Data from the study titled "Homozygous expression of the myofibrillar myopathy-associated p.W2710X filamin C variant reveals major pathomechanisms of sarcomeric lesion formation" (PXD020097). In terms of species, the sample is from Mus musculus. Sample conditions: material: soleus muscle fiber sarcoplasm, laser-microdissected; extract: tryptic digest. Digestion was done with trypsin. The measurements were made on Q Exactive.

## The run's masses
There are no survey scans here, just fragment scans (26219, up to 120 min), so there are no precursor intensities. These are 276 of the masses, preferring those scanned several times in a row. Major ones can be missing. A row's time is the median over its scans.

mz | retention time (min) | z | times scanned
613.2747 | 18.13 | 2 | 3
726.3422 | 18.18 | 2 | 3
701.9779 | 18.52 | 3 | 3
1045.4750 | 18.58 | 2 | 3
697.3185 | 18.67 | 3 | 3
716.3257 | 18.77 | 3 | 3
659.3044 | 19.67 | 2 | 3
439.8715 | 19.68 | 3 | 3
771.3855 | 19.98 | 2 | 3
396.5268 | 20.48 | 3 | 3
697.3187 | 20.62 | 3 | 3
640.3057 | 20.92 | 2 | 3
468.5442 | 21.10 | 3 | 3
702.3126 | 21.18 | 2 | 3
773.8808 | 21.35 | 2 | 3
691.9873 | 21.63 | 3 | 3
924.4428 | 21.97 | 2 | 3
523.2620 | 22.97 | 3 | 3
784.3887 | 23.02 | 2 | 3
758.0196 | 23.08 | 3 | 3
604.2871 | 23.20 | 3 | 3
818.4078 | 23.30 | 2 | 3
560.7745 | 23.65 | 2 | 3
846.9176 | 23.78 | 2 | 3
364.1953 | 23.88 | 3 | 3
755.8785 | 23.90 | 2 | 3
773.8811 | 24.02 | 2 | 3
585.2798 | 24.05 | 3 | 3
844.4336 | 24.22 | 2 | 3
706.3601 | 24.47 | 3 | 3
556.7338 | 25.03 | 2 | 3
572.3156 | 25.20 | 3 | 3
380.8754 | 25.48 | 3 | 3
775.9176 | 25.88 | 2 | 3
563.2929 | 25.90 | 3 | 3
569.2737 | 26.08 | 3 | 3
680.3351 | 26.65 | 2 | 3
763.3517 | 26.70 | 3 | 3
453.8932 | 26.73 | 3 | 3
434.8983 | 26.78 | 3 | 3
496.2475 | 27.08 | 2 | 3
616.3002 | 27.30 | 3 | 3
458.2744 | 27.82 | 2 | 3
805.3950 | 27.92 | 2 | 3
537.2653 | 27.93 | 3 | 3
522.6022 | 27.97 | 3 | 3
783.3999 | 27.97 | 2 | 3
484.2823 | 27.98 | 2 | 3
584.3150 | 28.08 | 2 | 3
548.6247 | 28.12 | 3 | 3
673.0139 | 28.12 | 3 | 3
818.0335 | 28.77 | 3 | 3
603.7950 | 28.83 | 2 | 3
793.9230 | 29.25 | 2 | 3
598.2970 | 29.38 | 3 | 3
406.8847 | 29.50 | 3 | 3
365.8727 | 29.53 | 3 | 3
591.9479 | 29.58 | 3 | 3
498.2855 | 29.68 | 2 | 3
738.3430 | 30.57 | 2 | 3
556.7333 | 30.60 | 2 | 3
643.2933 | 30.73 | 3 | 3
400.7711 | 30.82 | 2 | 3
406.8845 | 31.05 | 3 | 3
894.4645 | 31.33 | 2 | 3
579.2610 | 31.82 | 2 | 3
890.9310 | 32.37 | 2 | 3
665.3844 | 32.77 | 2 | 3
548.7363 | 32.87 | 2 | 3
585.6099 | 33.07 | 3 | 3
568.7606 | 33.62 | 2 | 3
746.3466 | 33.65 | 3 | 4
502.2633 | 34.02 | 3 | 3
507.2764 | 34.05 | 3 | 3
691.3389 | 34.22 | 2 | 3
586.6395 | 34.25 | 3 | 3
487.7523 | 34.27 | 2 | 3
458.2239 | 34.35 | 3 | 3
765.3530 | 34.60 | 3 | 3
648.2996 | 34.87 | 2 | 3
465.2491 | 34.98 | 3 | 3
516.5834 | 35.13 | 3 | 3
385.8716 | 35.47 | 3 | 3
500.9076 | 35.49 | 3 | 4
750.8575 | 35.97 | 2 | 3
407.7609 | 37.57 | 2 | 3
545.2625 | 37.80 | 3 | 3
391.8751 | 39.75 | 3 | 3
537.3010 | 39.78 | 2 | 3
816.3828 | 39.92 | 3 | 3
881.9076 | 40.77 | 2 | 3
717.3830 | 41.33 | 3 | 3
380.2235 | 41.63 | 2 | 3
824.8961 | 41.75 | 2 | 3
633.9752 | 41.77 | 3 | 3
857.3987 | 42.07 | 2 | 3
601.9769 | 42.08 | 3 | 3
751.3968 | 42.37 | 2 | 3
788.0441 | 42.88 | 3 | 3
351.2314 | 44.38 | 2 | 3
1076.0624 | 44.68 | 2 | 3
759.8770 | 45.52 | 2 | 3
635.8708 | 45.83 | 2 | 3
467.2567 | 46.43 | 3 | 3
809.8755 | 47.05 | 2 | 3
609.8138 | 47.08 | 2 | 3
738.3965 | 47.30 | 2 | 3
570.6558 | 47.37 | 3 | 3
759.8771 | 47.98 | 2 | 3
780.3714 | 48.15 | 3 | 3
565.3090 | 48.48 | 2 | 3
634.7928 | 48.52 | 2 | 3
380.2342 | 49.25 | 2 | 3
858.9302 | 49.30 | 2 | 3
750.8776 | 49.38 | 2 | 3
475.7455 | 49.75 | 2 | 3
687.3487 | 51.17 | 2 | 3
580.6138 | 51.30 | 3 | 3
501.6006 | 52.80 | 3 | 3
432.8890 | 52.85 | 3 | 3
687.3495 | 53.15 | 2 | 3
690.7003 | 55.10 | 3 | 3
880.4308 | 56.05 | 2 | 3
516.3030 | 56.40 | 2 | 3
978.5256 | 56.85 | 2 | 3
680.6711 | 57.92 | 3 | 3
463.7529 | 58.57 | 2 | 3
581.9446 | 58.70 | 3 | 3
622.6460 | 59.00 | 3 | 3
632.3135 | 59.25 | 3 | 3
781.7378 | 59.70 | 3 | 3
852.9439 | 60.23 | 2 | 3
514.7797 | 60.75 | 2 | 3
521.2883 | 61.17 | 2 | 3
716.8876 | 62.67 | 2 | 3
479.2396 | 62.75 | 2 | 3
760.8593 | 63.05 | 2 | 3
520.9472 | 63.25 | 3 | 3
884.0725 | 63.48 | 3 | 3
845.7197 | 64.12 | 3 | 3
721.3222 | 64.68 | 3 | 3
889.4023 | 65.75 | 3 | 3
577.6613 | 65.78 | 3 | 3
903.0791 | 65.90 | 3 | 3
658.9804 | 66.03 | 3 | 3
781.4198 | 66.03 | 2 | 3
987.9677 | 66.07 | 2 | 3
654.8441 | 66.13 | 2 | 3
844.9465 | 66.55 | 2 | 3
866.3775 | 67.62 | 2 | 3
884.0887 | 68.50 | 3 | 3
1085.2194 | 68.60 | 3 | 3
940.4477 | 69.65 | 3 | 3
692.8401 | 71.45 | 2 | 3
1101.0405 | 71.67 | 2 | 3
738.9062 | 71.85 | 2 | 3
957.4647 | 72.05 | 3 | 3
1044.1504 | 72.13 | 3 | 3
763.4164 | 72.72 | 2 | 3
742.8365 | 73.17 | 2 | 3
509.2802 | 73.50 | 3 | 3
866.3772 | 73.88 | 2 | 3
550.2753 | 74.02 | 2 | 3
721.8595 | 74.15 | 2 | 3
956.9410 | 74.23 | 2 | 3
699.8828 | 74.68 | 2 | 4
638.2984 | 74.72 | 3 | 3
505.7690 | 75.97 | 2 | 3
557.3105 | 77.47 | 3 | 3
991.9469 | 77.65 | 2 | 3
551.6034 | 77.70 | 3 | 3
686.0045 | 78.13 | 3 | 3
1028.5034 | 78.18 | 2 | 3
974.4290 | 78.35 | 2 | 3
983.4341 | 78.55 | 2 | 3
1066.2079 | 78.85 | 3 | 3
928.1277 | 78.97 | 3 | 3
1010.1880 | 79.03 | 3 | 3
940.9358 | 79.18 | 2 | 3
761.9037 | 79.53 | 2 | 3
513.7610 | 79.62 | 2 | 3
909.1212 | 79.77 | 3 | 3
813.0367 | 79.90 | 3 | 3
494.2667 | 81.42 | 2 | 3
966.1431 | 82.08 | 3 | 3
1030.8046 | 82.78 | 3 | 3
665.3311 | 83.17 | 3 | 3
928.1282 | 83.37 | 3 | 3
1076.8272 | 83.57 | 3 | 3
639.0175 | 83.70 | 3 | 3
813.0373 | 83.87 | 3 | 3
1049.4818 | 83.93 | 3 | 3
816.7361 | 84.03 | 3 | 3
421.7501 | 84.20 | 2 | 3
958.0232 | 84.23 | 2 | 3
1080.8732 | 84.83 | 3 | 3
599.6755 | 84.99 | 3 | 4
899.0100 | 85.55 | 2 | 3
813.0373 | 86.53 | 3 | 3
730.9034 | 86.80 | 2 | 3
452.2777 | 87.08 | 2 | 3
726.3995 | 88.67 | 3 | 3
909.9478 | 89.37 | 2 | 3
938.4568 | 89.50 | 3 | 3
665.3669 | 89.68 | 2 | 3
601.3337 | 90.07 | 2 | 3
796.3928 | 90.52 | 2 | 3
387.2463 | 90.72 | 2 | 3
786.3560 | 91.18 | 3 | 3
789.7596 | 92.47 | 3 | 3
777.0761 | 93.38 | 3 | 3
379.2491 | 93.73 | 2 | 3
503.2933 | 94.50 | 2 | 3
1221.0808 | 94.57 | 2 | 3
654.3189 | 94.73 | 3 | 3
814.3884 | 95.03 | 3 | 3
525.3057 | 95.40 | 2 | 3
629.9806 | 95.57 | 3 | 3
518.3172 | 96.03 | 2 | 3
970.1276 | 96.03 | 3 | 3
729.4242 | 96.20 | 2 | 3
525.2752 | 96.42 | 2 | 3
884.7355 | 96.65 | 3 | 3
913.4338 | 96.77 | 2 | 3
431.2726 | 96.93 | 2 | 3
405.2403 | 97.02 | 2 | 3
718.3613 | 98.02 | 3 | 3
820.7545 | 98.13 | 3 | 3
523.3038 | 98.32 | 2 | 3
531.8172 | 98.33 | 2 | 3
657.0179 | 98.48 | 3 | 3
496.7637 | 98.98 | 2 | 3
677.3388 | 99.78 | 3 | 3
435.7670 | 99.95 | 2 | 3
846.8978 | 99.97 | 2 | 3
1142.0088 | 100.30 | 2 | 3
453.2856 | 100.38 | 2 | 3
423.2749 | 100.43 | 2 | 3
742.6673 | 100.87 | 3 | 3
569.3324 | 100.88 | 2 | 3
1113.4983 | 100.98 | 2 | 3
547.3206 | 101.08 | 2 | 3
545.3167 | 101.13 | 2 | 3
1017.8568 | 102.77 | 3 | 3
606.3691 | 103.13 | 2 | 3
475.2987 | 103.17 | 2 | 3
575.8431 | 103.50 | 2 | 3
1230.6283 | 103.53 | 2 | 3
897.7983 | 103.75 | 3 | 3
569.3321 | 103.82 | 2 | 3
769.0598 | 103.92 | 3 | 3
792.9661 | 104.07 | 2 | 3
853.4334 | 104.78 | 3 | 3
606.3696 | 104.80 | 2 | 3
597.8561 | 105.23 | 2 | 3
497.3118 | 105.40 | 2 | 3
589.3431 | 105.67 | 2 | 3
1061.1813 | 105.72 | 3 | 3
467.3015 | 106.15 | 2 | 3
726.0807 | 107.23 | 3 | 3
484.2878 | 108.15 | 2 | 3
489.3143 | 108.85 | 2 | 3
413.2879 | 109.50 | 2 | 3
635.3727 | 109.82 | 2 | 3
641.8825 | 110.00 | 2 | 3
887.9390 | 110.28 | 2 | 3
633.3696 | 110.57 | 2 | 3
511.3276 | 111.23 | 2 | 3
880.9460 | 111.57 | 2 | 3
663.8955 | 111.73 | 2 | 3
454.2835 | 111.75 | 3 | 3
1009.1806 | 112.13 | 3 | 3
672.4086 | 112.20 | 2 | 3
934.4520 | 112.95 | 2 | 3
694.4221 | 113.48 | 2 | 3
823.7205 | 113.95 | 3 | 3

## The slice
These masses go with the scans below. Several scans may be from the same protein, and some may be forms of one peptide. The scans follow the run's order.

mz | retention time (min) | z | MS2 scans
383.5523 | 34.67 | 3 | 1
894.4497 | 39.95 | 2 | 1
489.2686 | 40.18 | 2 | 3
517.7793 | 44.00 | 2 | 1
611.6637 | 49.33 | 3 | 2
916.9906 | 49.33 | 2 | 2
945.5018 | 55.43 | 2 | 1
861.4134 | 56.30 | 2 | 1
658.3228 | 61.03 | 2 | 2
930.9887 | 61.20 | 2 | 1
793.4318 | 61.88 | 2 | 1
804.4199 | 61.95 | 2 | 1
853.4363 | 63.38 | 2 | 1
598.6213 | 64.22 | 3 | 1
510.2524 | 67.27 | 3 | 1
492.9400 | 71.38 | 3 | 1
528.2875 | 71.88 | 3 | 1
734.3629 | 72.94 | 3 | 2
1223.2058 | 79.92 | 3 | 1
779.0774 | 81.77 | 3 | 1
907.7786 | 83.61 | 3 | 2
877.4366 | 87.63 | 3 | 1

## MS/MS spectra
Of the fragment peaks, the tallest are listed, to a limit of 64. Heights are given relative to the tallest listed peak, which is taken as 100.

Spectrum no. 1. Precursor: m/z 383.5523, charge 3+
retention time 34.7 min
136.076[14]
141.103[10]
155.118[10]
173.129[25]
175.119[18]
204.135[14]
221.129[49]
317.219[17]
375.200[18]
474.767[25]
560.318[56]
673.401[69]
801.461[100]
Ranked matches:
1. VTFQLK[Carbamidomethyl]AER (more likely than not, 70%)
Protein: Myosin-2 (Myh2, G3UW82) (or a close relative), if the peptide is right
Annotation: 175.119 y1; 375.200 y3; 560.318 y4; 673.401 y5; 801.461 y6; 474.767 y7²⁺; 173.129 a2

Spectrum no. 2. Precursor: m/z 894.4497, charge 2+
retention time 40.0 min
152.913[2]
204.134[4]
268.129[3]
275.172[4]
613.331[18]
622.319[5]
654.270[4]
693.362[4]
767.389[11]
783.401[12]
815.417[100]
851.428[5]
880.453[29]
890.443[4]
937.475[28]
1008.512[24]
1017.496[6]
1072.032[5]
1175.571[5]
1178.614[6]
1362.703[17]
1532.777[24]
Ranked matches:
1. TGPP[Oxidation]GPSGIAGPP[Oxidation]GPP[Oxidation]GAAGK (more likely than not, 70%)
Protein: Collagen alpha-2(I) chain (Col1a2, Q01149), if the peptide is right
Annotation: 204.134 y2; 275.172 y3; 613.331 y7; 783.401 y9; 880.453 y10; 937.475 y11; 1008.512 y12; 1178.614 y14; 1362.703 y16; 1532.777 y18; 815.417 y19²⁺; 851.428 b10; 1175.571 b14; 890.443 b11-H2O; 268.129 internal-GPP[Oxidation]

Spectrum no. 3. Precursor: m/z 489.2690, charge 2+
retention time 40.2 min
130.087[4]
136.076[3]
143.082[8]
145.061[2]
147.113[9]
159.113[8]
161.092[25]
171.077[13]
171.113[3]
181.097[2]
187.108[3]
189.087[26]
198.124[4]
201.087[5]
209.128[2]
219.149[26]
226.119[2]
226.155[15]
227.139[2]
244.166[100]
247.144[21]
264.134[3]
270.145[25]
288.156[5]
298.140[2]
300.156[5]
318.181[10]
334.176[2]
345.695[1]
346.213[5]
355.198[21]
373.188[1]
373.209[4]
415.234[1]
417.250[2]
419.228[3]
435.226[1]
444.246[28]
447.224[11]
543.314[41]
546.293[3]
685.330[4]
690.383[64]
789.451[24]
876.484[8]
Ranked matches:
1. TSVFVAEPK (almost certain, 99%)
Protein: Myosin-2 (Myh2, G3UW82) (or a close relative)
Annotation: 147.113 y1; 244.166 y2; 373.209 y3; 444.246 y4; 543.314 y5; 690.383 y6; 345.695 y6²⁺; 789.451 y7; 876.484 y8; 189.087 b2; 288.156 b3; 435.226 b4; 130.087 y1-NH3; 226.155 y2-H2O; 227.139 y2-NH3; 355.198 y3-H2O; 171.077 b2-H2O; 270.145 b3-H2O; 161.092 a2; 159.113 internal-SV-CO; 171.113 internal-VA; 187.108 internal-SV; 201.087 internal-AE; 219.149 internal-VF-CO; 247.144 internal-VF; 298.140 internal-AEP; 300.156 internal-VAE; 318.181 internal-FVA; 334.176 internal-SVF; 346.213 internal-VFV; 417.250 internal-VFVA; 447.224 internal-FVAE

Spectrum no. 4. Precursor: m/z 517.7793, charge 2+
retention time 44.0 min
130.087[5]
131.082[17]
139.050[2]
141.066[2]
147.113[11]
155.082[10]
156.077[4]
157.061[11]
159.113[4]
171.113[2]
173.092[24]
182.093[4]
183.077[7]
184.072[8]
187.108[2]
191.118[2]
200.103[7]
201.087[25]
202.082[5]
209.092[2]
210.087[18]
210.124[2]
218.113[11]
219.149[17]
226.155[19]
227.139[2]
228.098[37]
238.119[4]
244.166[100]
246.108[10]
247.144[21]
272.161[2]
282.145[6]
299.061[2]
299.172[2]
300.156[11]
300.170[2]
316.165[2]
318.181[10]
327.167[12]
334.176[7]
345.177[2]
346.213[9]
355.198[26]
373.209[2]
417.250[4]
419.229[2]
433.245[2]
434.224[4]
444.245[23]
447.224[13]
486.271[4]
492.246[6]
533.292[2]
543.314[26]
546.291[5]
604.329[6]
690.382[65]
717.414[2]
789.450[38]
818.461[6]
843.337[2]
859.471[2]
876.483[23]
Compared with scan 3, this peptide measures about 57.02 Da heavier. Recurring here: that scan's y1, y2, y3, y4, y5, y6, y7 and y8. Shifted by that mass: scan 3's b2 to 246.108, b3 to 345.177, b4 to 492.246.
Ranked matches:
1. [Carbamidomethyl]-TSVFVAEPK (highly likely, 90%)
Protein: Myosin-2 (Myh2, G3UW82) (or a close relative)
Annotation: 147.113 y1; 244.166 y2; 373.209 y3; 444.245 y4; 543.314 y5; 272.161 y5²⁺; 690.382 y6; 789.450 y7; 876.483 y8; 246.108 b2; 345.177 b3; 492.246 b4; 130.087 y1-NH3; 226.155 y2-H2O; 227.139 y2-NH3; 355.198 y3-H2O; 228.098 b2-H2O; 327.167 b3-H2O; 131.082 a1; 218.113 a2; 159.113 internal-SV-CO; 171.113 internal-VA; 173.092 internal-AE-CO; 183.077 internal-AE-H2O; 187.108 internal-SV; 201.087 internal-AE; 219.149 internal-VF-CO; 247.144 internal-VF; 282.145 internal-VAE-H2O; 300.156 internal-VAE; 316.165 internal-SVF-H2O; 318.181 internal-FVA; 334.176 internal-SVF; 346.213 internal-VFV; 417.250 internal-VFVA; 433.245 internal-SVFV; 447.224 internal-FVAE

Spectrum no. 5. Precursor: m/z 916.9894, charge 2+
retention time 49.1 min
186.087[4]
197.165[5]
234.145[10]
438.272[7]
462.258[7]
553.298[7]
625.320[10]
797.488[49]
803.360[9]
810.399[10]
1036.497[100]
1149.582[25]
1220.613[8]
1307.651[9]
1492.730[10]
Ranked matches:
1. KVLNASAIPEGQYIDSK (almost certain, 99%)
Protein: Myosin-2 (Myh2, G3UW82)
Annotation: 234.145 y2; 462.258 y4; 625.320 y5; 810.399 y7; 1036.497 y9; 1149.582 y10; 1220.613 y11; 1307.651 y12; 1492.730 y14; 797.488 b8; 438.272 b4-NH3; 186.087 internal-NA

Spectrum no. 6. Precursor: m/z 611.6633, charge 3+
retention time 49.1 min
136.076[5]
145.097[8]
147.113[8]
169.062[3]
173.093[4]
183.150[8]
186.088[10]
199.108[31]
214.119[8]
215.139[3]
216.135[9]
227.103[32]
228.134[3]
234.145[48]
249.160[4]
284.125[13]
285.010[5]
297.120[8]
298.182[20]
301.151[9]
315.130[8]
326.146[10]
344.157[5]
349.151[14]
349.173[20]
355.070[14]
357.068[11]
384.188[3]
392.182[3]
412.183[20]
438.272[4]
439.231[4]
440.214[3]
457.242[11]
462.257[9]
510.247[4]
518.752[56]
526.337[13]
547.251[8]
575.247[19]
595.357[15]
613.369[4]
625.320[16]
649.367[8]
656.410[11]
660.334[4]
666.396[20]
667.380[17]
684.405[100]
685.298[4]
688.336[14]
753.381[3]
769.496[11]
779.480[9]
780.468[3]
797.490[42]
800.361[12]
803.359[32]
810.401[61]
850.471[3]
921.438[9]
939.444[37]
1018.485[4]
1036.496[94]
The same neutral mass as scan 5, in a different charge state and at about the same time. The peaks in common include that scan's b8, y2, y4, y5, y7 and y9.
Ranked matches:
1. KVLNASAIPEGQYIDSK (almost certain, 99%)
Protein: Myosin-2 (Myh2, G3UW82)
Annotation: 147.113 y1; 234.145 y2; 349.173 y3; 462.257 y4; 625.320 y5; 753.381 y6; 810.401 y7; 939.444 y8; 1036.496 y9; 518.752 y9²⁺; 526.337 b5; 613.369 b6; 684.405 b7; 797.490 b8; 216.135 y2-H2O; 921.438 y8-H2O; 1018.485 y9-H2O; 438.272 b4-NH3; 595.357 b6-H2O; 298.182 b6-H2O²⁺; 666.396 b7-H2O; 667.380 b7-NH3; 779.480 b8-H2O; 780.468 b8-NH3; 656.410 a7; 769.496 a8; 186.088 internal-NA; 199.108 internal-PE-CO; 227.103 internal-PE; 228.134 internal-LN; 284.125 internal-PEG; 297.120 internal-EGQ-H2O; 315.130 internal-EGQ; 344.157 internal-NASA; 349.151 internal-GQY; 392.182 internal-YID; 412.183 internal-PEGQ; 575.247 internal-PEGQY; 688.336 internal-PEGQYI; 136.076 Y immonium

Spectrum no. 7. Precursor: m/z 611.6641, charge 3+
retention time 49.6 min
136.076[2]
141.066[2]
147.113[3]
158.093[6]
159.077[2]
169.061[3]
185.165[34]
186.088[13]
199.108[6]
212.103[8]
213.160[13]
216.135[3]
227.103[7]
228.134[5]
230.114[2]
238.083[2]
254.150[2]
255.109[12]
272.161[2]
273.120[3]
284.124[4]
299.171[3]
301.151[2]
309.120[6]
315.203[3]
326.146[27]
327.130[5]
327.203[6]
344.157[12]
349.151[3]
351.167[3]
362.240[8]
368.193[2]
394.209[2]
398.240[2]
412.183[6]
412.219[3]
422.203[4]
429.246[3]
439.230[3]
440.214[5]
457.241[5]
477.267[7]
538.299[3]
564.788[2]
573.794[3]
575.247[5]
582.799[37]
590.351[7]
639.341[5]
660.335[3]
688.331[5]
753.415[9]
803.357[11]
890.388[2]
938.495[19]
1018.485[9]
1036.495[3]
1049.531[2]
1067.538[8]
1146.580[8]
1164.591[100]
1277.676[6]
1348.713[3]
Ranked matches:
1. VLNASAIPEGQYIDSKK (almost certain, 99%)
Protein: Myosin-2 (Myh2, G3UW82)
Annotation: 147.113 y1; 362.240 y3; 477.267 y4; 590.351 y5; 753.415 y6; 938.495 y8; 1067.538 y9; 1164.591 y10; 582.799 y10²⁺; 1277.676 y11; 639.341 y11²⁺; 1348.713 y12; 213.160 b2; 327.203 b3; 398.240 b4; 1049.531 y9-H2O; 1146.580 y10-H2O; 573.794 y10-H2O²⁺; 538.299 b6-H2O; 185.165 a2; 141.066 internal-AS-H2O; 158.093 internal-NA-CO; 159.077 internal-AS; 186.088 internal-NA; 199.108 internal-PE-CO; 212.103 internal-ASA-H2O; 216.135 internal-SK; 227.103 internal-PE; 228.134 internal-LN; 230.114 internal-ASA; 254.150 internal-SAI-H2O; 255.109 internal-NAS-H2O; 272.161 internal-SAI; 273.120 internal-NAS; 284.124 internal-PEG; 299.171 internal-LNA; 344.157 internal-NASA; 349.151 internal-GQY; 412.183 internal-PEGQ; 575.247 internal-PEGQY; 688.331 internal-PEGQYI; 136.076 Y immonium

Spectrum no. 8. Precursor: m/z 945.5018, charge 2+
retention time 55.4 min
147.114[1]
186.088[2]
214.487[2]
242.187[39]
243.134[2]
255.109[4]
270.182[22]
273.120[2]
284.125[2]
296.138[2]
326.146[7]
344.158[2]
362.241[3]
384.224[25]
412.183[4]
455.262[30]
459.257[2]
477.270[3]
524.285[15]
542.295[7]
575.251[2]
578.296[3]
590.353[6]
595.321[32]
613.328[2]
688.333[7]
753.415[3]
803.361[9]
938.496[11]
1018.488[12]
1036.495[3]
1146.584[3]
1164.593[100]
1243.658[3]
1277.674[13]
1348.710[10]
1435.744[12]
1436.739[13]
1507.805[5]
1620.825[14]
Relative to scan 7, this peptide measures about 57.02 Da heavier. Shared peaks include that scan's y3, y4, y5, y6, y8, y10, y11 and y12. Moved by the same mass: scan 7's b2 to 270.182, b3 to 384.224, b4 to 455.262.
Ranked matches:
1. [Carbamidomethyl]-VLNASAIPEGQYIDSKK (more likely than not, 70%)
Protein: Myosin-2 (Myh2, G3UW82), if the peptide is right
Annotation: 147.114 y1; 362.241 y3; 477.270 y4; 590.353 y5; 753.415 y6; 938.496 y8; 1164.593 y10; 1277.674 y11; 1348.710 y12; 1435.744 y13; 1620.825 y15; 270.182 b2; 384.224 b3; 455.262 b4; 542.295 b5; 613.328 b6; 459.257 y4-H2O; 1146.584 y10-H2O; 524.285 b5-H2O; 595.321 b6-H2O; 242.187 a2; 186.088 internal-NA; 255.109 internal-NAS-H2O; 273.120 internal-NAS; 284.125 internal-PEG; 344.158 internal-NASA; 412.183 internal-PEGQ; 575.251 internal-PEGQY; 688.333 internal-PEGQYI; 1436.739 y13 isotope

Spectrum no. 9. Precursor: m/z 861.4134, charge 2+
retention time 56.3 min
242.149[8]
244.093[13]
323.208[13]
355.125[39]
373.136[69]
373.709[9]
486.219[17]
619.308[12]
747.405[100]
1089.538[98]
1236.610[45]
Ranked matches:
1. EDQIFPMNPPKYDK (highly likely, 90%)
Protein: Myosin-2 (Myh2, G3UW82)
Annotation: 747.405 y6; 1089.538 y9; 1236.610 y10; 373.136 b3; 486.219 b4; 355.125 b3-H2O; 242.149 internal-QI; 244.093 internal-DQ; 323.208 internal-PPK

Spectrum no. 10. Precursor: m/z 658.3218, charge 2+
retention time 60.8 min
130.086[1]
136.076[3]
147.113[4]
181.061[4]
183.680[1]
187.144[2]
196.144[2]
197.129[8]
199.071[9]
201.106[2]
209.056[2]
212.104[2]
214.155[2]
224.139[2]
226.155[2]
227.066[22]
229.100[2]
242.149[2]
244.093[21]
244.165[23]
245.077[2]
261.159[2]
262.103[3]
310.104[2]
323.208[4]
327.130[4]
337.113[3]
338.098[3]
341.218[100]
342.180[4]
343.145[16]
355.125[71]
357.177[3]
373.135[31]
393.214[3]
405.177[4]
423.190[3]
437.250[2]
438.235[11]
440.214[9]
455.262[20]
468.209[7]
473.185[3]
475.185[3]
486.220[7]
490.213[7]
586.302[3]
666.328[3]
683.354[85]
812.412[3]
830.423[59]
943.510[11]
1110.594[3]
Relative to scan 9, this peptide measures about 406.18 Da lighter. The peaks in common include that scan's b3 and b4. Shifted by that mass: that scan's y6 to 341.218 (y3 here), y9 to 683.354 (y6 here), y10 to 830.423 (y7 here).
Ranked matches:
1. EDQIFPMNPPK (almost certain, 99%)
Protein: Myosin-2 (Myh2, G3UW82)
Annotation: 147.113 y1; 244.165 y2; 341.218 y3; 455.262 y4; 586.302 y5; 683.354 y6; 342.180 y6²⁺; 830.423 y7; 943.510 y8; 245.077 b2; 373.135 b3; 486.220 b4; 130.086 y1-NH3; 226.155 y2-H2O; 323.208 y3-H2O; 437.250 y4-H2O; 438.235 y4-NH3; 666.328 y6-NH3; 227.066 b2-H2O; 355.125 b3-H2O; 468.209 b4-H2O; 201.106 internal-PM-CO; 212.104 internal-NP; 214.155 internal-QI-CO; 229.100 internal-PM; 242.149 internal-QI; 244.093 internal-DQ; 261.159 internal-IF; 343.145 internal-PMN; 357.177 internal-DQI; 490.213 internal-FPMN

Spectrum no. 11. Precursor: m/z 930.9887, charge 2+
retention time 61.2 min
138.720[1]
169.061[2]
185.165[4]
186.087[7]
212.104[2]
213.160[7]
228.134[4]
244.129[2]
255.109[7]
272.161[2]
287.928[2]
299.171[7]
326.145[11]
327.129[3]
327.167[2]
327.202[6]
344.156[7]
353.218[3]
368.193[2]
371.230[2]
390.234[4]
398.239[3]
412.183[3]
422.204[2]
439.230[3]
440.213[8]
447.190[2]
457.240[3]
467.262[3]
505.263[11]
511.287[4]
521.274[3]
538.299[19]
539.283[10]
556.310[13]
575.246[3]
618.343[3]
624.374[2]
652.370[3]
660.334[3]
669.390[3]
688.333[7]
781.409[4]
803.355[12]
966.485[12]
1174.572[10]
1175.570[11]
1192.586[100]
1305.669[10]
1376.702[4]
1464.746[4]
Compared with scan 7, the neutral mass is about 27.99 Da heavier. Shared peaks include that scan's b2, b3 and b4. Shifted by that mass: scan 7's y3 to 390.234, y4 to 505.263, y5 to 618.343, y6 to 781.409, y8 to 966.485.
Ranked matches:
1. VLNASAIPEGQYIDSK[Formyl]K (highly likely, 85%)
Protein: Myosin-2 (Myh2, G3UW82)
Annotation: 390.234 y3; 505.263 y4; 618.343 y5; 781.409 y6; 966.485 y8; 1192.586 y10; 1305.669 y11; 1376.702 y12; 213.160 b2; 327.202 b3; 398.239 b4; 556.310 b6; 669.390 b7; 1174.572 y10-H2O; 1175.570 y10-NH3; 467.262 b5-H2O; 538.299 b6-H2O; 539.283 b6-NH3; 652.370 b7-NH3; 185.165 a2; 186.087 internal-NA; 228.134 internal-LN; 244.129 internal-SK[Formyl]; 272.161 internal-SAI; 299.171 internal-LNA; 344.156 internal-NASA; 412.183 internal-PEGQ; 575.246 internal-PEGQY; 688.333 internal-PEGQYI

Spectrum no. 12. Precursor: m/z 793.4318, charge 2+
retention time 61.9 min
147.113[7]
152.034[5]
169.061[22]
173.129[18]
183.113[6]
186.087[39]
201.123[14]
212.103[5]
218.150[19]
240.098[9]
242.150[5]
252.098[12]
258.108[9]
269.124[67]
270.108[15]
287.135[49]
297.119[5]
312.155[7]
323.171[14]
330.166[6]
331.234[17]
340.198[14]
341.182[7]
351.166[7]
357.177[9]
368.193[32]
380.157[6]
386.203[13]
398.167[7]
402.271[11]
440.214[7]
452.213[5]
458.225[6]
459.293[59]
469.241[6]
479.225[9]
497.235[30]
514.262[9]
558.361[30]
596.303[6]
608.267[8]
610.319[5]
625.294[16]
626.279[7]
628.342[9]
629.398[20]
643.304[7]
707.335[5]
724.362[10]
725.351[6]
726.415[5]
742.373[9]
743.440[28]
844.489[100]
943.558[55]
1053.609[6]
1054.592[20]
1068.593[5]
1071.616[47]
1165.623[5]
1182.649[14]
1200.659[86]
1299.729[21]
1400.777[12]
Ranked matches:
1. GQTVEQVTNAVGALAK (almost certain, 99%)
Protein: Myosin-2 (Myh2, G3UW82)
Annotation: 147.113 y1; 218.150 y2; 331.234 y3; 402.271 y4; 459.293 y5; 558.361 y6; 629.398 y7; 743.440 y8; 844.489 y9; 943.558 y10; 1071.616 y11; 1200.659 y12; 1299.729 y13; 1400.777 y14; 186.087 b2; 287.135 b3; 386.203 b4; 643.304 b6; 742.373 b7; 201.123 y2-NH3; 726.415 y8-NH3; 1053.609 y11-H2O; 1054.592 y11-NH3; 1182.649 y12-H2O; 169.061 b2-NH3; 269.124 b3-H2O; 270.108 b3-NH3; 368.193 b4-H2O; 497.235 b5-H2O; 625.294 b6-H2O; 626.279 b6-NH3; 724.362 b7-H2O; 725.351 b7-NH3; 240.098 internal-EQ-H2O; 242.150 internal-GAL; 258.108 internal-EQ; 312.155 internal-TVE-H2O; 330.166 internal-TVE; 357.177 internal-VEQ; 458.225 internal-QTVE

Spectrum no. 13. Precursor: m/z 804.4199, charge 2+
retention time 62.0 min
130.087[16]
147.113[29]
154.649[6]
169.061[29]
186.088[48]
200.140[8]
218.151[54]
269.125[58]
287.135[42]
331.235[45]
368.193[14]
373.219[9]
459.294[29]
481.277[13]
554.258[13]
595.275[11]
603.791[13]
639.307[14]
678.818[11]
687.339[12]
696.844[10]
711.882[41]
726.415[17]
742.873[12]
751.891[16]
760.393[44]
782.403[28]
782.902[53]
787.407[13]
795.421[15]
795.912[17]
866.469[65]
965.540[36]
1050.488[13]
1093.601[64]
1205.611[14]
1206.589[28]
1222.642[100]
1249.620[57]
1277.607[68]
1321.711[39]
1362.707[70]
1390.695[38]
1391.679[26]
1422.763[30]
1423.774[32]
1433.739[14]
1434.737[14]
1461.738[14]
Ranked matches: not identified

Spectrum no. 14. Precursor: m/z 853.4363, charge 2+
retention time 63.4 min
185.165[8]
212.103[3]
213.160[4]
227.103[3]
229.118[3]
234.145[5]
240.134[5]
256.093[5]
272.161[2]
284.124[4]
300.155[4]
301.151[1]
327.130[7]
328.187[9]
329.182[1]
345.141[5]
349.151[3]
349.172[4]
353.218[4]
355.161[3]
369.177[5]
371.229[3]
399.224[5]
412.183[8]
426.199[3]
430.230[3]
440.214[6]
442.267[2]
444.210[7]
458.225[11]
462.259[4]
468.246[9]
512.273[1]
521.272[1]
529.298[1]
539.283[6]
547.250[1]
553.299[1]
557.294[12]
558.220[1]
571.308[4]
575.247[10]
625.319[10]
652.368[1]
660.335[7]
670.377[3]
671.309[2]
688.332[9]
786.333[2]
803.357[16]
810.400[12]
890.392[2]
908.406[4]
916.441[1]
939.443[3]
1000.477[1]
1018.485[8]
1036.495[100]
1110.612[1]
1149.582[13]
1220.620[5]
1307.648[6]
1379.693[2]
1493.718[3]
Compared with scan 5, the neutral mass is about 127.11 Da lighter. Shared peaks include that scan's y2, y4, y5, y7, y9, y10, y11 and y12. Shifted by that mass: scan 5's b8 to 670.377 (b7 here).
Ranked matches:
1. VLN[Deamidated]ASAIPEGQYIDSK (almost certain, 99%)
Protein: Myosin-2 (Myh2, G3UW82)
Annotation: 234.145 y2; 349.172 y3; 462.259 y4; 625.319 y5; 810.400 y7; 939.443 y8; 1036.495 y9; 1149.582 y10; 1220.620 y11; 1307.648 y12; 1493.718 y14; 213.160 b2; 328.187 b3; 399.224 b4; 557.294 b6; 670.377 b7; 1018.485 y9-H2O; 468.246 b5-H2O; 539.283 b6-H2O; 652.368 b7-H2O; 185.165 a2; 371.229 a4; 529.298 a6; 227.103 internal-PE; 229.118 internal-LN[Deamidated]; 272.161 internal-SAI; 284.124 internal-PEG; 300.155 internal-LN[Deamidated]A; 345.141 internal-N[Deamidated]ASA; 349.151 internal-GQY; 412.183 internal-PEGQ; 575.247 internal-PEGQY; 688.332 internal-PEGQYI

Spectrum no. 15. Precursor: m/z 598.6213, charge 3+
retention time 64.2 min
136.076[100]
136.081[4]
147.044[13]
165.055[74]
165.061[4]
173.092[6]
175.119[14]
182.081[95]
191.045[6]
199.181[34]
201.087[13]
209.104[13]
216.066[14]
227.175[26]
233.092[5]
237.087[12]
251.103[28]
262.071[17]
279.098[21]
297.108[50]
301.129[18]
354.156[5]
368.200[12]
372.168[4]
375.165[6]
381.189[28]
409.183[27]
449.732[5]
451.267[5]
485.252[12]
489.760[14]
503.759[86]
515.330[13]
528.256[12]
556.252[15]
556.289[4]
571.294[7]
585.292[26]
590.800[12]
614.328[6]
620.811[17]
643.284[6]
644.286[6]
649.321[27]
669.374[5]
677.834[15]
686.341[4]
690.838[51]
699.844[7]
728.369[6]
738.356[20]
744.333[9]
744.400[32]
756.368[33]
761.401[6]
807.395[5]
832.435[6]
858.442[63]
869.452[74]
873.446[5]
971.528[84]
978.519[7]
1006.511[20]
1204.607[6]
Ranked matches:
1. AEAHFSLIHYAGTVDY (almost certain, 99%)
Protein: Myosin-2 (Myh2, G3UW82)
Annotation: 182.081 y1; 297.108 y2; 201.087 b2; 409.183 b4; 556.252 b5; 643.284 b6; 756.368 b7; 869.452 b8; 1006.511 b9; 503.759 b9²⁺; 585.292 b10²⁺; 620.811 b11²⁺; 649.321 b12²⁺; 699.844 b13²⁺; 279.098 y2-H2O; 738.356 b7-H2O; 690.838 b13-H2O²⁺; 173.092 a2; 381.189 a4; 528.256 a5; 728.369 a7; 978.519 a9; 199.181 internal-LI-CO; 209.104 internal-AH; 227.175 internal-LI; 301.129 internal-HY; 354.156 internal-HFS-H2O; 372.168 internal-HFS; 451.267 internal-SLIH; 485.252 internal-HFSL; 136.076 Y immonium

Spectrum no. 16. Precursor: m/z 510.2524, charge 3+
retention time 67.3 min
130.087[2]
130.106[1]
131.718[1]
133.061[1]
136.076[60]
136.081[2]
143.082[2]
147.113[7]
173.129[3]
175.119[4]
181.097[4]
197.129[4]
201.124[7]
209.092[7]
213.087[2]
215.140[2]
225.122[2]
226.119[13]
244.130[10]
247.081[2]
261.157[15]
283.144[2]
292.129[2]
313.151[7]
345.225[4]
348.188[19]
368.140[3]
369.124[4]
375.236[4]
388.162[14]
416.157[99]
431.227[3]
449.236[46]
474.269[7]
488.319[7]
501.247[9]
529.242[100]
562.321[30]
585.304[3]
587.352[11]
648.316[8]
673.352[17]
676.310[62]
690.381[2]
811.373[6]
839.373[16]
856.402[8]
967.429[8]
Ranked matches:
1. [Formyl]-SYHIFYQITSNK (highly likely, 90%)
Protein: Myosin-2 (Myh2, G3UW82) (or a close relative)
Annotation: 147.113 y1; 261.157 y2; 348.188 y3; 449.236 y4; 225.122 y4²⁺; 562.321 y5; 690.381 y6; 416.157 b3; 529.242 b4; 676.310 b5; 839.373 b6; 967.429 b7; 130.087 y1-NH3; 244.130 y2-NH3; 431.227 y4-H2O; 673.352 y6-NH3; 388.162 a3; 501.247 a4; 648.316 a5; 197.129 internal-IT-H2O; 215.140 internal-IT; 292.129 internal-YQ; 136.076 Y immonium

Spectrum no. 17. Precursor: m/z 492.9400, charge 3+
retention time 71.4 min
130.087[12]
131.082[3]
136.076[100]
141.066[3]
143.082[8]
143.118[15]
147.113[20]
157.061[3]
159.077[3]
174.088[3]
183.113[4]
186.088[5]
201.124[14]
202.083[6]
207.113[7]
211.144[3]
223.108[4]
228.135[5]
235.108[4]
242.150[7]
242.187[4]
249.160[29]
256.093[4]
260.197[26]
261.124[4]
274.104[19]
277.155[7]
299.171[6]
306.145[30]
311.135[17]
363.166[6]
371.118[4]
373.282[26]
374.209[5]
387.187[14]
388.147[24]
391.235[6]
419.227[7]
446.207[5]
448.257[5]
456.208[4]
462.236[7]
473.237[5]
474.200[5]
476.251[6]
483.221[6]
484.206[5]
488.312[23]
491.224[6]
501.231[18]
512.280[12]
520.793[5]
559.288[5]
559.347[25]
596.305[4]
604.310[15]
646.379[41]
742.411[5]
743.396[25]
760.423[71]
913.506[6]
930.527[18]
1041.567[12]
Ranked matches:
1. AAYLQGLNSADLLK (almost certain, 99%)
Protein: Myosin-2 (Myh2, G3UW82)
Annotation: 147.113 y1; 260.197 y2; 373.282 y3; 488.312 y4; 559.347 y5; 646.379 y6; 760.423 y7; 930.527 y9; 143.082 b2; 306.145 b3; 419.227 b4; 604.310 b6; 130.087 y1-NH3; 242.187 y2-H2O; 742.411 y7-H2O; 743.396 y7-NH3; 913.506 y9-NH3; 1041.567 y10-NH3; 520.793 y10-H2O²⁺; 391.235 a4; 131.082 internal-SA-CO; 141.066 internal-SA-H2O; 159.077 internal-SA; 174.088 internal-NS-CO; 186.088 internal-QG; 202.083 internal-NS; 207.113 internal-AY-CO; 228.135 internal-LN; 235.108 internal-AY; 242.150 internal-LQ; 249.160 internal-YL-CO; 256.093 internal-SAD-H2O; 274.104 internal-SAD; 277.155 internal-YL; 299.171 internal-LQG; 387.187 internal-SADL; 388.147 internal-NSAD; 462.236 internal-YLQG; 476.251 internal-AYLQ; 136.076 Y immonium

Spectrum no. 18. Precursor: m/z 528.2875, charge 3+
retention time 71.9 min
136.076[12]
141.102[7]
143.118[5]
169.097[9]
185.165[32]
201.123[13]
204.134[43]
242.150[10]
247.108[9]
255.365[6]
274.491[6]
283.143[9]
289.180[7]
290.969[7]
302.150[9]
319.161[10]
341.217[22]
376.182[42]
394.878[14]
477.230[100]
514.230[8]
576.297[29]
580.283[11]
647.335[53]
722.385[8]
Ranked matches:
1. VIQYFATIAVTGDK[Carbamidomethyl] (about even, 60%)
2. VIQYFATIAVTGD[Carbamidomethyl]K (less likely, 10%)
Protein: Myosin-2 (Myh2, G3UW82) (or a close relative), if the peptide is right
Annotation, taking the likeliest candidate: 204.134 y1; 319.161 y2; 376.182 y3; 477.230 y4; 576.297 y5; 647.335 y6; 341.217 b3; 722.385 b6; 185.165 a2; 201.123 internal-VT; 242.150 internal-IQ; 136.076 Y immonium

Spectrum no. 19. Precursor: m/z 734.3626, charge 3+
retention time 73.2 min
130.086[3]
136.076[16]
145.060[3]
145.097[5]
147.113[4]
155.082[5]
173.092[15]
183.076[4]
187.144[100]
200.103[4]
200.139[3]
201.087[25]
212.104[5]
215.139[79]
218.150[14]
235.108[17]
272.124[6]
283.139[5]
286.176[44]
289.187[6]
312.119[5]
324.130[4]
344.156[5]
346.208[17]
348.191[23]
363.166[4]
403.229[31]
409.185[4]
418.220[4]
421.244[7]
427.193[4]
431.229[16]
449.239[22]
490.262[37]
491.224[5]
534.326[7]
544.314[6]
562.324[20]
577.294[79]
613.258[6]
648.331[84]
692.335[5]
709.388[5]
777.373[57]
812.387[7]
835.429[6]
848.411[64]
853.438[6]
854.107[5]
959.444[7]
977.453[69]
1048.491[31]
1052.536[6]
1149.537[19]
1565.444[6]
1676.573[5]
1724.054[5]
Ranked matches:
1. TLAYLFSGAQTAEAEASSGGAAK (almost certain, 99%)
Protein: Myosin-2 (Myh2, G3UW82)
Annotation: 147.113 y1; 218.150 y2; 289.187 y3; 145.097 y3²⁺; 346.208 y4; 403.229 y5; 490.262 y6; 577.294 y7; 648.331 y8; 777.373 y9; 848.411 y10; 977.453 y11; 1048.491 y12; 1149.537 y13; 215.139 b2; 286.176 b3; 449.239 b4; 562.324 b5; 709.388 b6; 853.438 b8; 1052.536 b10; 130.086 y1-NH3; 200.139 y2-H2O; 959.444 y11-H2O; 431.229 b4-H2O; 544.314 b5-H2O; 835.429 b8-H2O; 187.144 a2; 421.244 a4; 534.326 a5; 145.060 internal-SG; 155.082 internal-TA-H2O; 173.092 internal-TA; 183.076 internal-AE-H2O; 200.103 internal-AQ; 201.087 internal-AE; 235.108 internal-AY; 272.124 internal-AEA; 344.156 internal-SGAQ; 348.191 internal-LAY; 363.166 internal-FSGA; 136.076 Y immonium

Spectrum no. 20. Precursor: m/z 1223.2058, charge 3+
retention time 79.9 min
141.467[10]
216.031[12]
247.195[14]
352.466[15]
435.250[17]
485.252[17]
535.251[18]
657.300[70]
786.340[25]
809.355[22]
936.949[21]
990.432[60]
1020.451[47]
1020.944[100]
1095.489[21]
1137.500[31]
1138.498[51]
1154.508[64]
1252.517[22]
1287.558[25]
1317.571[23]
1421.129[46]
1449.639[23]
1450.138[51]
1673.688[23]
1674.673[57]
Ranked matches:
1. GSQGSQGPAGPP[Oxidation]GPP[Oxidation]GPP[Oxidation]GPP[Oxidation]GVSGGGYDFGFEGDFYR (less likely, 25%)
Protein: Collagen alpha-2(I) chain (Col1a2, Q01149), if the peptide is right
Annotation: 485.252 y3; 657.300 y5; 786.340 y6; 990.432 y8; 1137.500 y9; 1252.517 y10; 1673.688 y15; 1020.451 y19²⁺; 1287.558 y25²⁺; 1421.129 y28²⁺; 1449.639 y29²⁺; 809.355 b10-H2O; 535.251 internal-PP[Oxidation]GPP[Oxidation]G; 1020.944 y19²⁺ isotope; 1450.138 y29²⁺ isotope

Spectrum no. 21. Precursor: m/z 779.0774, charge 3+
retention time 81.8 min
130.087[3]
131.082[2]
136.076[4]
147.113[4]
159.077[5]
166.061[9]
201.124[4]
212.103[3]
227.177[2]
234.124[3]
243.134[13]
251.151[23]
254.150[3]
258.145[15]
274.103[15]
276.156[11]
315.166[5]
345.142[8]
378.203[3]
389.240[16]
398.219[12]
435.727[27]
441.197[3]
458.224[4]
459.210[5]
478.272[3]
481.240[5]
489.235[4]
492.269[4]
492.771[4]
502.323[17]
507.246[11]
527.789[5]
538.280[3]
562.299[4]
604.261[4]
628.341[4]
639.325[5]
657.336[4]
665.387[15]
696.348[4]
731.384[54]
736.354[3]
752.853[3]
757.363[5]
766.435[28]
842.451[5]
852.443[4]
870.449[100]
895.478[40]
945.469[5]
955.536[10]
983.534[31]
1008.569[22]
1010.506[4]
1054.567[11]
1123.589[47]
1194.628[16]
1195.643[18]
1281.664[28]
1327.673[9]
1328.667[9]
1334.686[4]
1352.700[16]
Ranked matches:
1. IHFGTTGK[Formyl]LASADIETYLLEK (highly likely, 90%)
Protein: Myosin-2 (Myh2, G3UW82) (or a close relative)
Annotation: 147.113 y1; 276.156 y2; 389.240 y3; 502.323 y4; 665.387 y5; 766.435 y6; 895.478 y7; 1008.569 y8; 1123.589 y9; 562.299 y9²⁺; 1194.628 y10; 1281.664 y11; 1352.700 y12; 251.151 b2; 398.219 b3; 657.336 b6; 870.449 b8; 435.727 b8²⁺; 983.534 b9; 492.269 b9²⁺; 1054.567 b10; 527.789 b10²⁺; 1327.673 b13; 130.087 y1-NH3; 258.145 y2-H2O; 1334.686 y12-H2O; 538.280 b5-H2O; 639.325 b6-H2O; 696.348 b7-H2O; 852.443 b8-H2O; 842.451 a8; 955.536 a9; 131.082 internal-GT-CO; 159.077 internal-GT; 227.177 internal-LL; 243.134 internal-IE; 274.103 internal-SAD; 315.166 internal-TGK[Formyl]; 345.142 internal-ASAD; 378.203 internal-TYL; 459.210 internal-DIET; 507.246 internal-IETY; 136.076 Y immonium; 492.771 b9²⁺ isotope; 1328.667 b13 isotope

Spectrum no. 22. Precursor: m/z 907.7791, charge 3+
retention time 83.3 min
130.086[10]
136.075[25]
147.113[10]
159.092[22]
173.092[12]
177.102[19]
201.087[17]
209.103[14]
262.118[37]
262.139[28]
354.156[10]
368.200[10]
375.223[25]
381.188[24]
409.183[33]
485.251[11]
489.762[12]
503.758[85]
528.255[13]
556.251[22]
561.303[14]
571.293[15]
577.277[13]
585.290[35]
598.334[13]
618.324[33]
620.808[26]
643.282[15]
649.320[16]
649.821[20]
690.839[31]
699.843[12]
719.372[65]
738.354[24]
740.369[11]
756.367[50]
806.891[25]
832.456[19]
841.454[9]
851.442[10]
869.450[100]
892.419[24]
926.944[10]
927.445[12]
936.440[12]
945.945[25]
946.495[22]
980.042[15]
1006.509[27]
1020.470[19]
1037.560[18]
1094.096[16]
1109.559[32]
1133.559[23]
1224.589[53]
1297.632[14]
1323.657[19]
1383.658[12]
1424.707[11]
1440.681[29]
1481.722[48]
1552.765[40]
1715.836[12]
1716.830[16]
Against scan 15, this peptide measures about 927.47 Da heavier. Shared peaks include scan 15's b7, b8, b9, b9²⁺, b10²⁺, b11²⁺, b12²⁺ and b13²⁺. Shifted by that mass: scan 15's y1 to 1109.559 (y9 here), y2 to 1224.589 (y10 here).
Ranked matches:
1. AEAHFSLIHYAGTVDYNITGWLDK (almost certain, 99%)
Protein: Myosin-2 (Myh2, G3UW82)
Annotation: 147.113 y1; 262.139 y2; 375.223 y3; 561.303 y4; 618.324 y5; 719.372 y6; 832.456 y7; 946.495 y8; 1109.559 y9; 1224.589 y10; 1323.657 y11; 1424.707 y12; 1481.722 y13; 1552.765 y14; 1715.836 y15; 926.944 y16²⁺; 201.087 b2; 409.183 b4; 556.251 b5; 643.282 b6; 756.367 b7; 869.450 b8; 1006.509 b9; 503.758 b9²⁺; 585.290 b10²⁺; 620.808 b11²⁺; 1297.632 b12; 649.320 b12²⁺; 699.843 b13²⁺; 806.891 b15²⁺; 130.086 y1-NH3; 738.354 b7-H2O; 851.442 b8-H2O; 690.839 b13-H2O²⁺; 740.369 b14-H2O²⁺; 936.440 b17-H2O²⁺; 173.092 a2; 381.188 a4; 528.255 a5; 841.454 a8; 209.103 internal-AH; 485.251 internal-HFSL; 136.075 Y immonium; 159.092 W immonium; 649.821 b12²⁺ isotope; 927.445 y16²⁺ isotope; 1716.830 y15 isotope

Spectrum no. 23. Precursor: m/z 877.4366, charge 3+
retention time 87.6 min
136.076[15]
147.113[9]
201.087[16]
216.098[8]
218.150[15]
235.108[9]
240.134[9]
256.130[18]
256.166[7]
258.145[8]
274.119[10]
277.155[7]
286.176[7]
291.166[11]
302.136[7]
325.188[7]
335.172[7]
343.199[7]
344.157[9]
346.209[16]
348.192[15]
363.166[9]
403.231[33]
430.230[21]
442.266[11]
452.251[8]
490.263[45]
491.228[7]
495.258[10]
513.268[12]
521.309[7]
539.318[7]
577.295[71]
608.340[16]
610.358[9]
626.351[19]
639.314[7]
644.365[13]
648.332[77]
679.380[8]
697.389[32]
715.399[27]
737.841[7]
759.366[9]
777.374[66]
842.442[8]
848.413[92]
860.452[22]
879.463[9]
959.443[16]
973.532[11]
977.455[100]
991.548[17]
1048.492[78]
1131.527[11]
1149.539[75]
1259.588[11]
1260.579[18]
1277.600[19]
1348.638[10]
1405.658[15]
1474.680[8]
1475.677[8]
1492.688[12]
Relative to scan 19, the neutral mass is about 429.22 Da heavier. Recurring here: that scan's y6, y7, y8, y9, y10, y11, y12 and y13. Shifted by that mass: scan 19's b2 to 644.365 (b6 here), b3 to 715.399 (b7 here), b5 to 991.548 (b9 here).
Ranked matches:
1. SSVK[Formyl]TLAYLFSGAQTAEAEASSGGAAK (highly likely, 90%)
Protein: Myosin-2 (Myh2, G3UW82)
Annotation: 147.113 y1; 218.150 y2; 346.209 y4; 403.231 y5; 490.263 y6; 577.295 y7; 648.332 y8; 777.374 y9; 848.413 y10; 977.455 y11; 1048.492 y12; 1149.539 y13; 1277.600 y14; 1348.638 y15; 1405.658 y16; 1492.688 y17; 430.230 b4; 644.365 b6; 715.399 b7; 991.548 b9; 759.366 y9-H2O; 959.443 y11-H2O; 1131.527 y13-H2O; 1259.588 y14-H2O; 1260.579 y14-NH3; 1474.680 y17-H2O; 737.841 y17-H2O²⁺; 256.130 b3-H2O; 513.268 b5-H2O; 626.351 b6-H2O; 697.389 b7-H2O; 860.452 b8-H2O; 973.532 b9-H2O; 201.087 internal-AE; 216.098 internal-SGA; 235.108 internal-AY; 240.134 internal-K[Formyl]T-H2O; 256.166 internal-VK[Formyl]; 258.145 internal-K[Formyl]T; 277.155 internal-YL; 286.176 internal-TLA; 302.136 internal-TAE; 325.188 internal-SVK[Formyl]-H2O; 343.199 internal-SVK[Formyl]; 344.157 internal-SGAQ; 348.192 internal-LAY; 363.166 internal-FSGA; 442.266 internal-K[Formyl]TLA; 495.258 internal-AYLF; 136.076 Y immonium; 1475.677 y17-H2O isotope

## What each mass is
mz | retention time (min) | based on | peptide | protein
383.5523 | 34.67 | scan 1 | VTFQLK[Carbamidomethyl]AER (uncertain) | Myh2 (or a close relative), if the peptide is right
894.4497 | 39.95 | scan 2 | TGPP[Oxidation]GPSGIAGPP[Oxidation]GPP[Oxidation]GAAGK (uncertain) | Col1a2, if the peptide is right
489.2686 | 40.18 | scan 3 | TSVFVAEPK | Myh2 (or a close relative)
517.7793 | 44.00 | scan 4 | [Carbamidomethyl]-TSVFVAEPK | Myh2 (or a close relative)
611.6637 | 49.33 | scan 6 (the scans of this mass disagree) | KVLNASAIPEGQYIDSK | Myh2
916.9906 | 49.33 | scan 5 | KVLNASAIPEGQYIDSK | Myh2
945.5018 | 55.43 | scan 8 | [Carbamidomethyl]-VLNASAIPEGQYIDSKK (uncertain) | Myh2, if the peptide is right
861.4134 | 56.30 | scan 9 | EDQIFPMNPPKYDK | Myh2
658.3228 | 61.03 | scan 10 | EDQIFPMNPPK | Myh2
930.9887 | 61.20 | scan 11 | VLNASAIPEGQYIDSK[Formyl]K | Myh2
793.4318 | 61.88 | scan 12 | GQTVEQVTNAVGALAK | Myh2
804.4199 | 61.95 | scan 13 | unknown | -
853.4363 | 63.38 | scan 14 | VLN[Deamidated]ASAIPEGQYIDSK | Myh2
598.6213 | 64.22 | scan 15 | AEAHFSLIHYAGTVDY | Myh2
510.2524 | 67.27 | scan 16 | [Formyl]-SYHIFYQITSNK | Myh2 (or a close relative)
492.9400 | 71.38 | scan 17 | AAYLQGLNSADLLK | Myh2
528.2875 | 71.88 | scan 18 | VIQYFATIAVTGDK[Carbamidomethyl] (uncertain) | Myh2 (or a close relative), if the peptide is right
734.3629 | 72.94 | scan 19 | TLAYLFSGAQTAEAEASSGGAAK | Myh2
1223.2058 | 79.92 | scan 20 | GSQGSQGPAGPP[Oxidation]GPP[Oxidation]GPP[Oxidation]GPP[Oxidation]GVSGGGYDFGFEGDFYR (only a guess) | Col1a2, if the peptide is right
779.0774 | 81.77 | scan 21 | IHFGTTGK[Formyl]LASADIETYLLEK | Myh2 (or a close relative)
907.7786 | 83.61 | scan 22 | AEAHFSLIHYAGTVDYNITGWLDK | Myh2
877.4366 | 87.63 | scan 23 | SSVK[Formyl]TLAYLFSGAQTAEAEASSGGAAK | Myh2

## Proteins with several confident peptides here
- Scans 3, 4, 5, 6, 7, 9, 10, 11, 12, 14, 15, 16, 17, 19, 21, 22 and 23: 14 peptides of Myosin-2 (Myh2, G3UW82). These scans cover residues 36-44, 74-87, 253-273, 285-296, 387-400, 417-432, 576-599, 615-641 and 730-747 of its 1942 residues. 3 of the peptides could also come from a close relative. Scans 1, 8 and 18 may belong here too.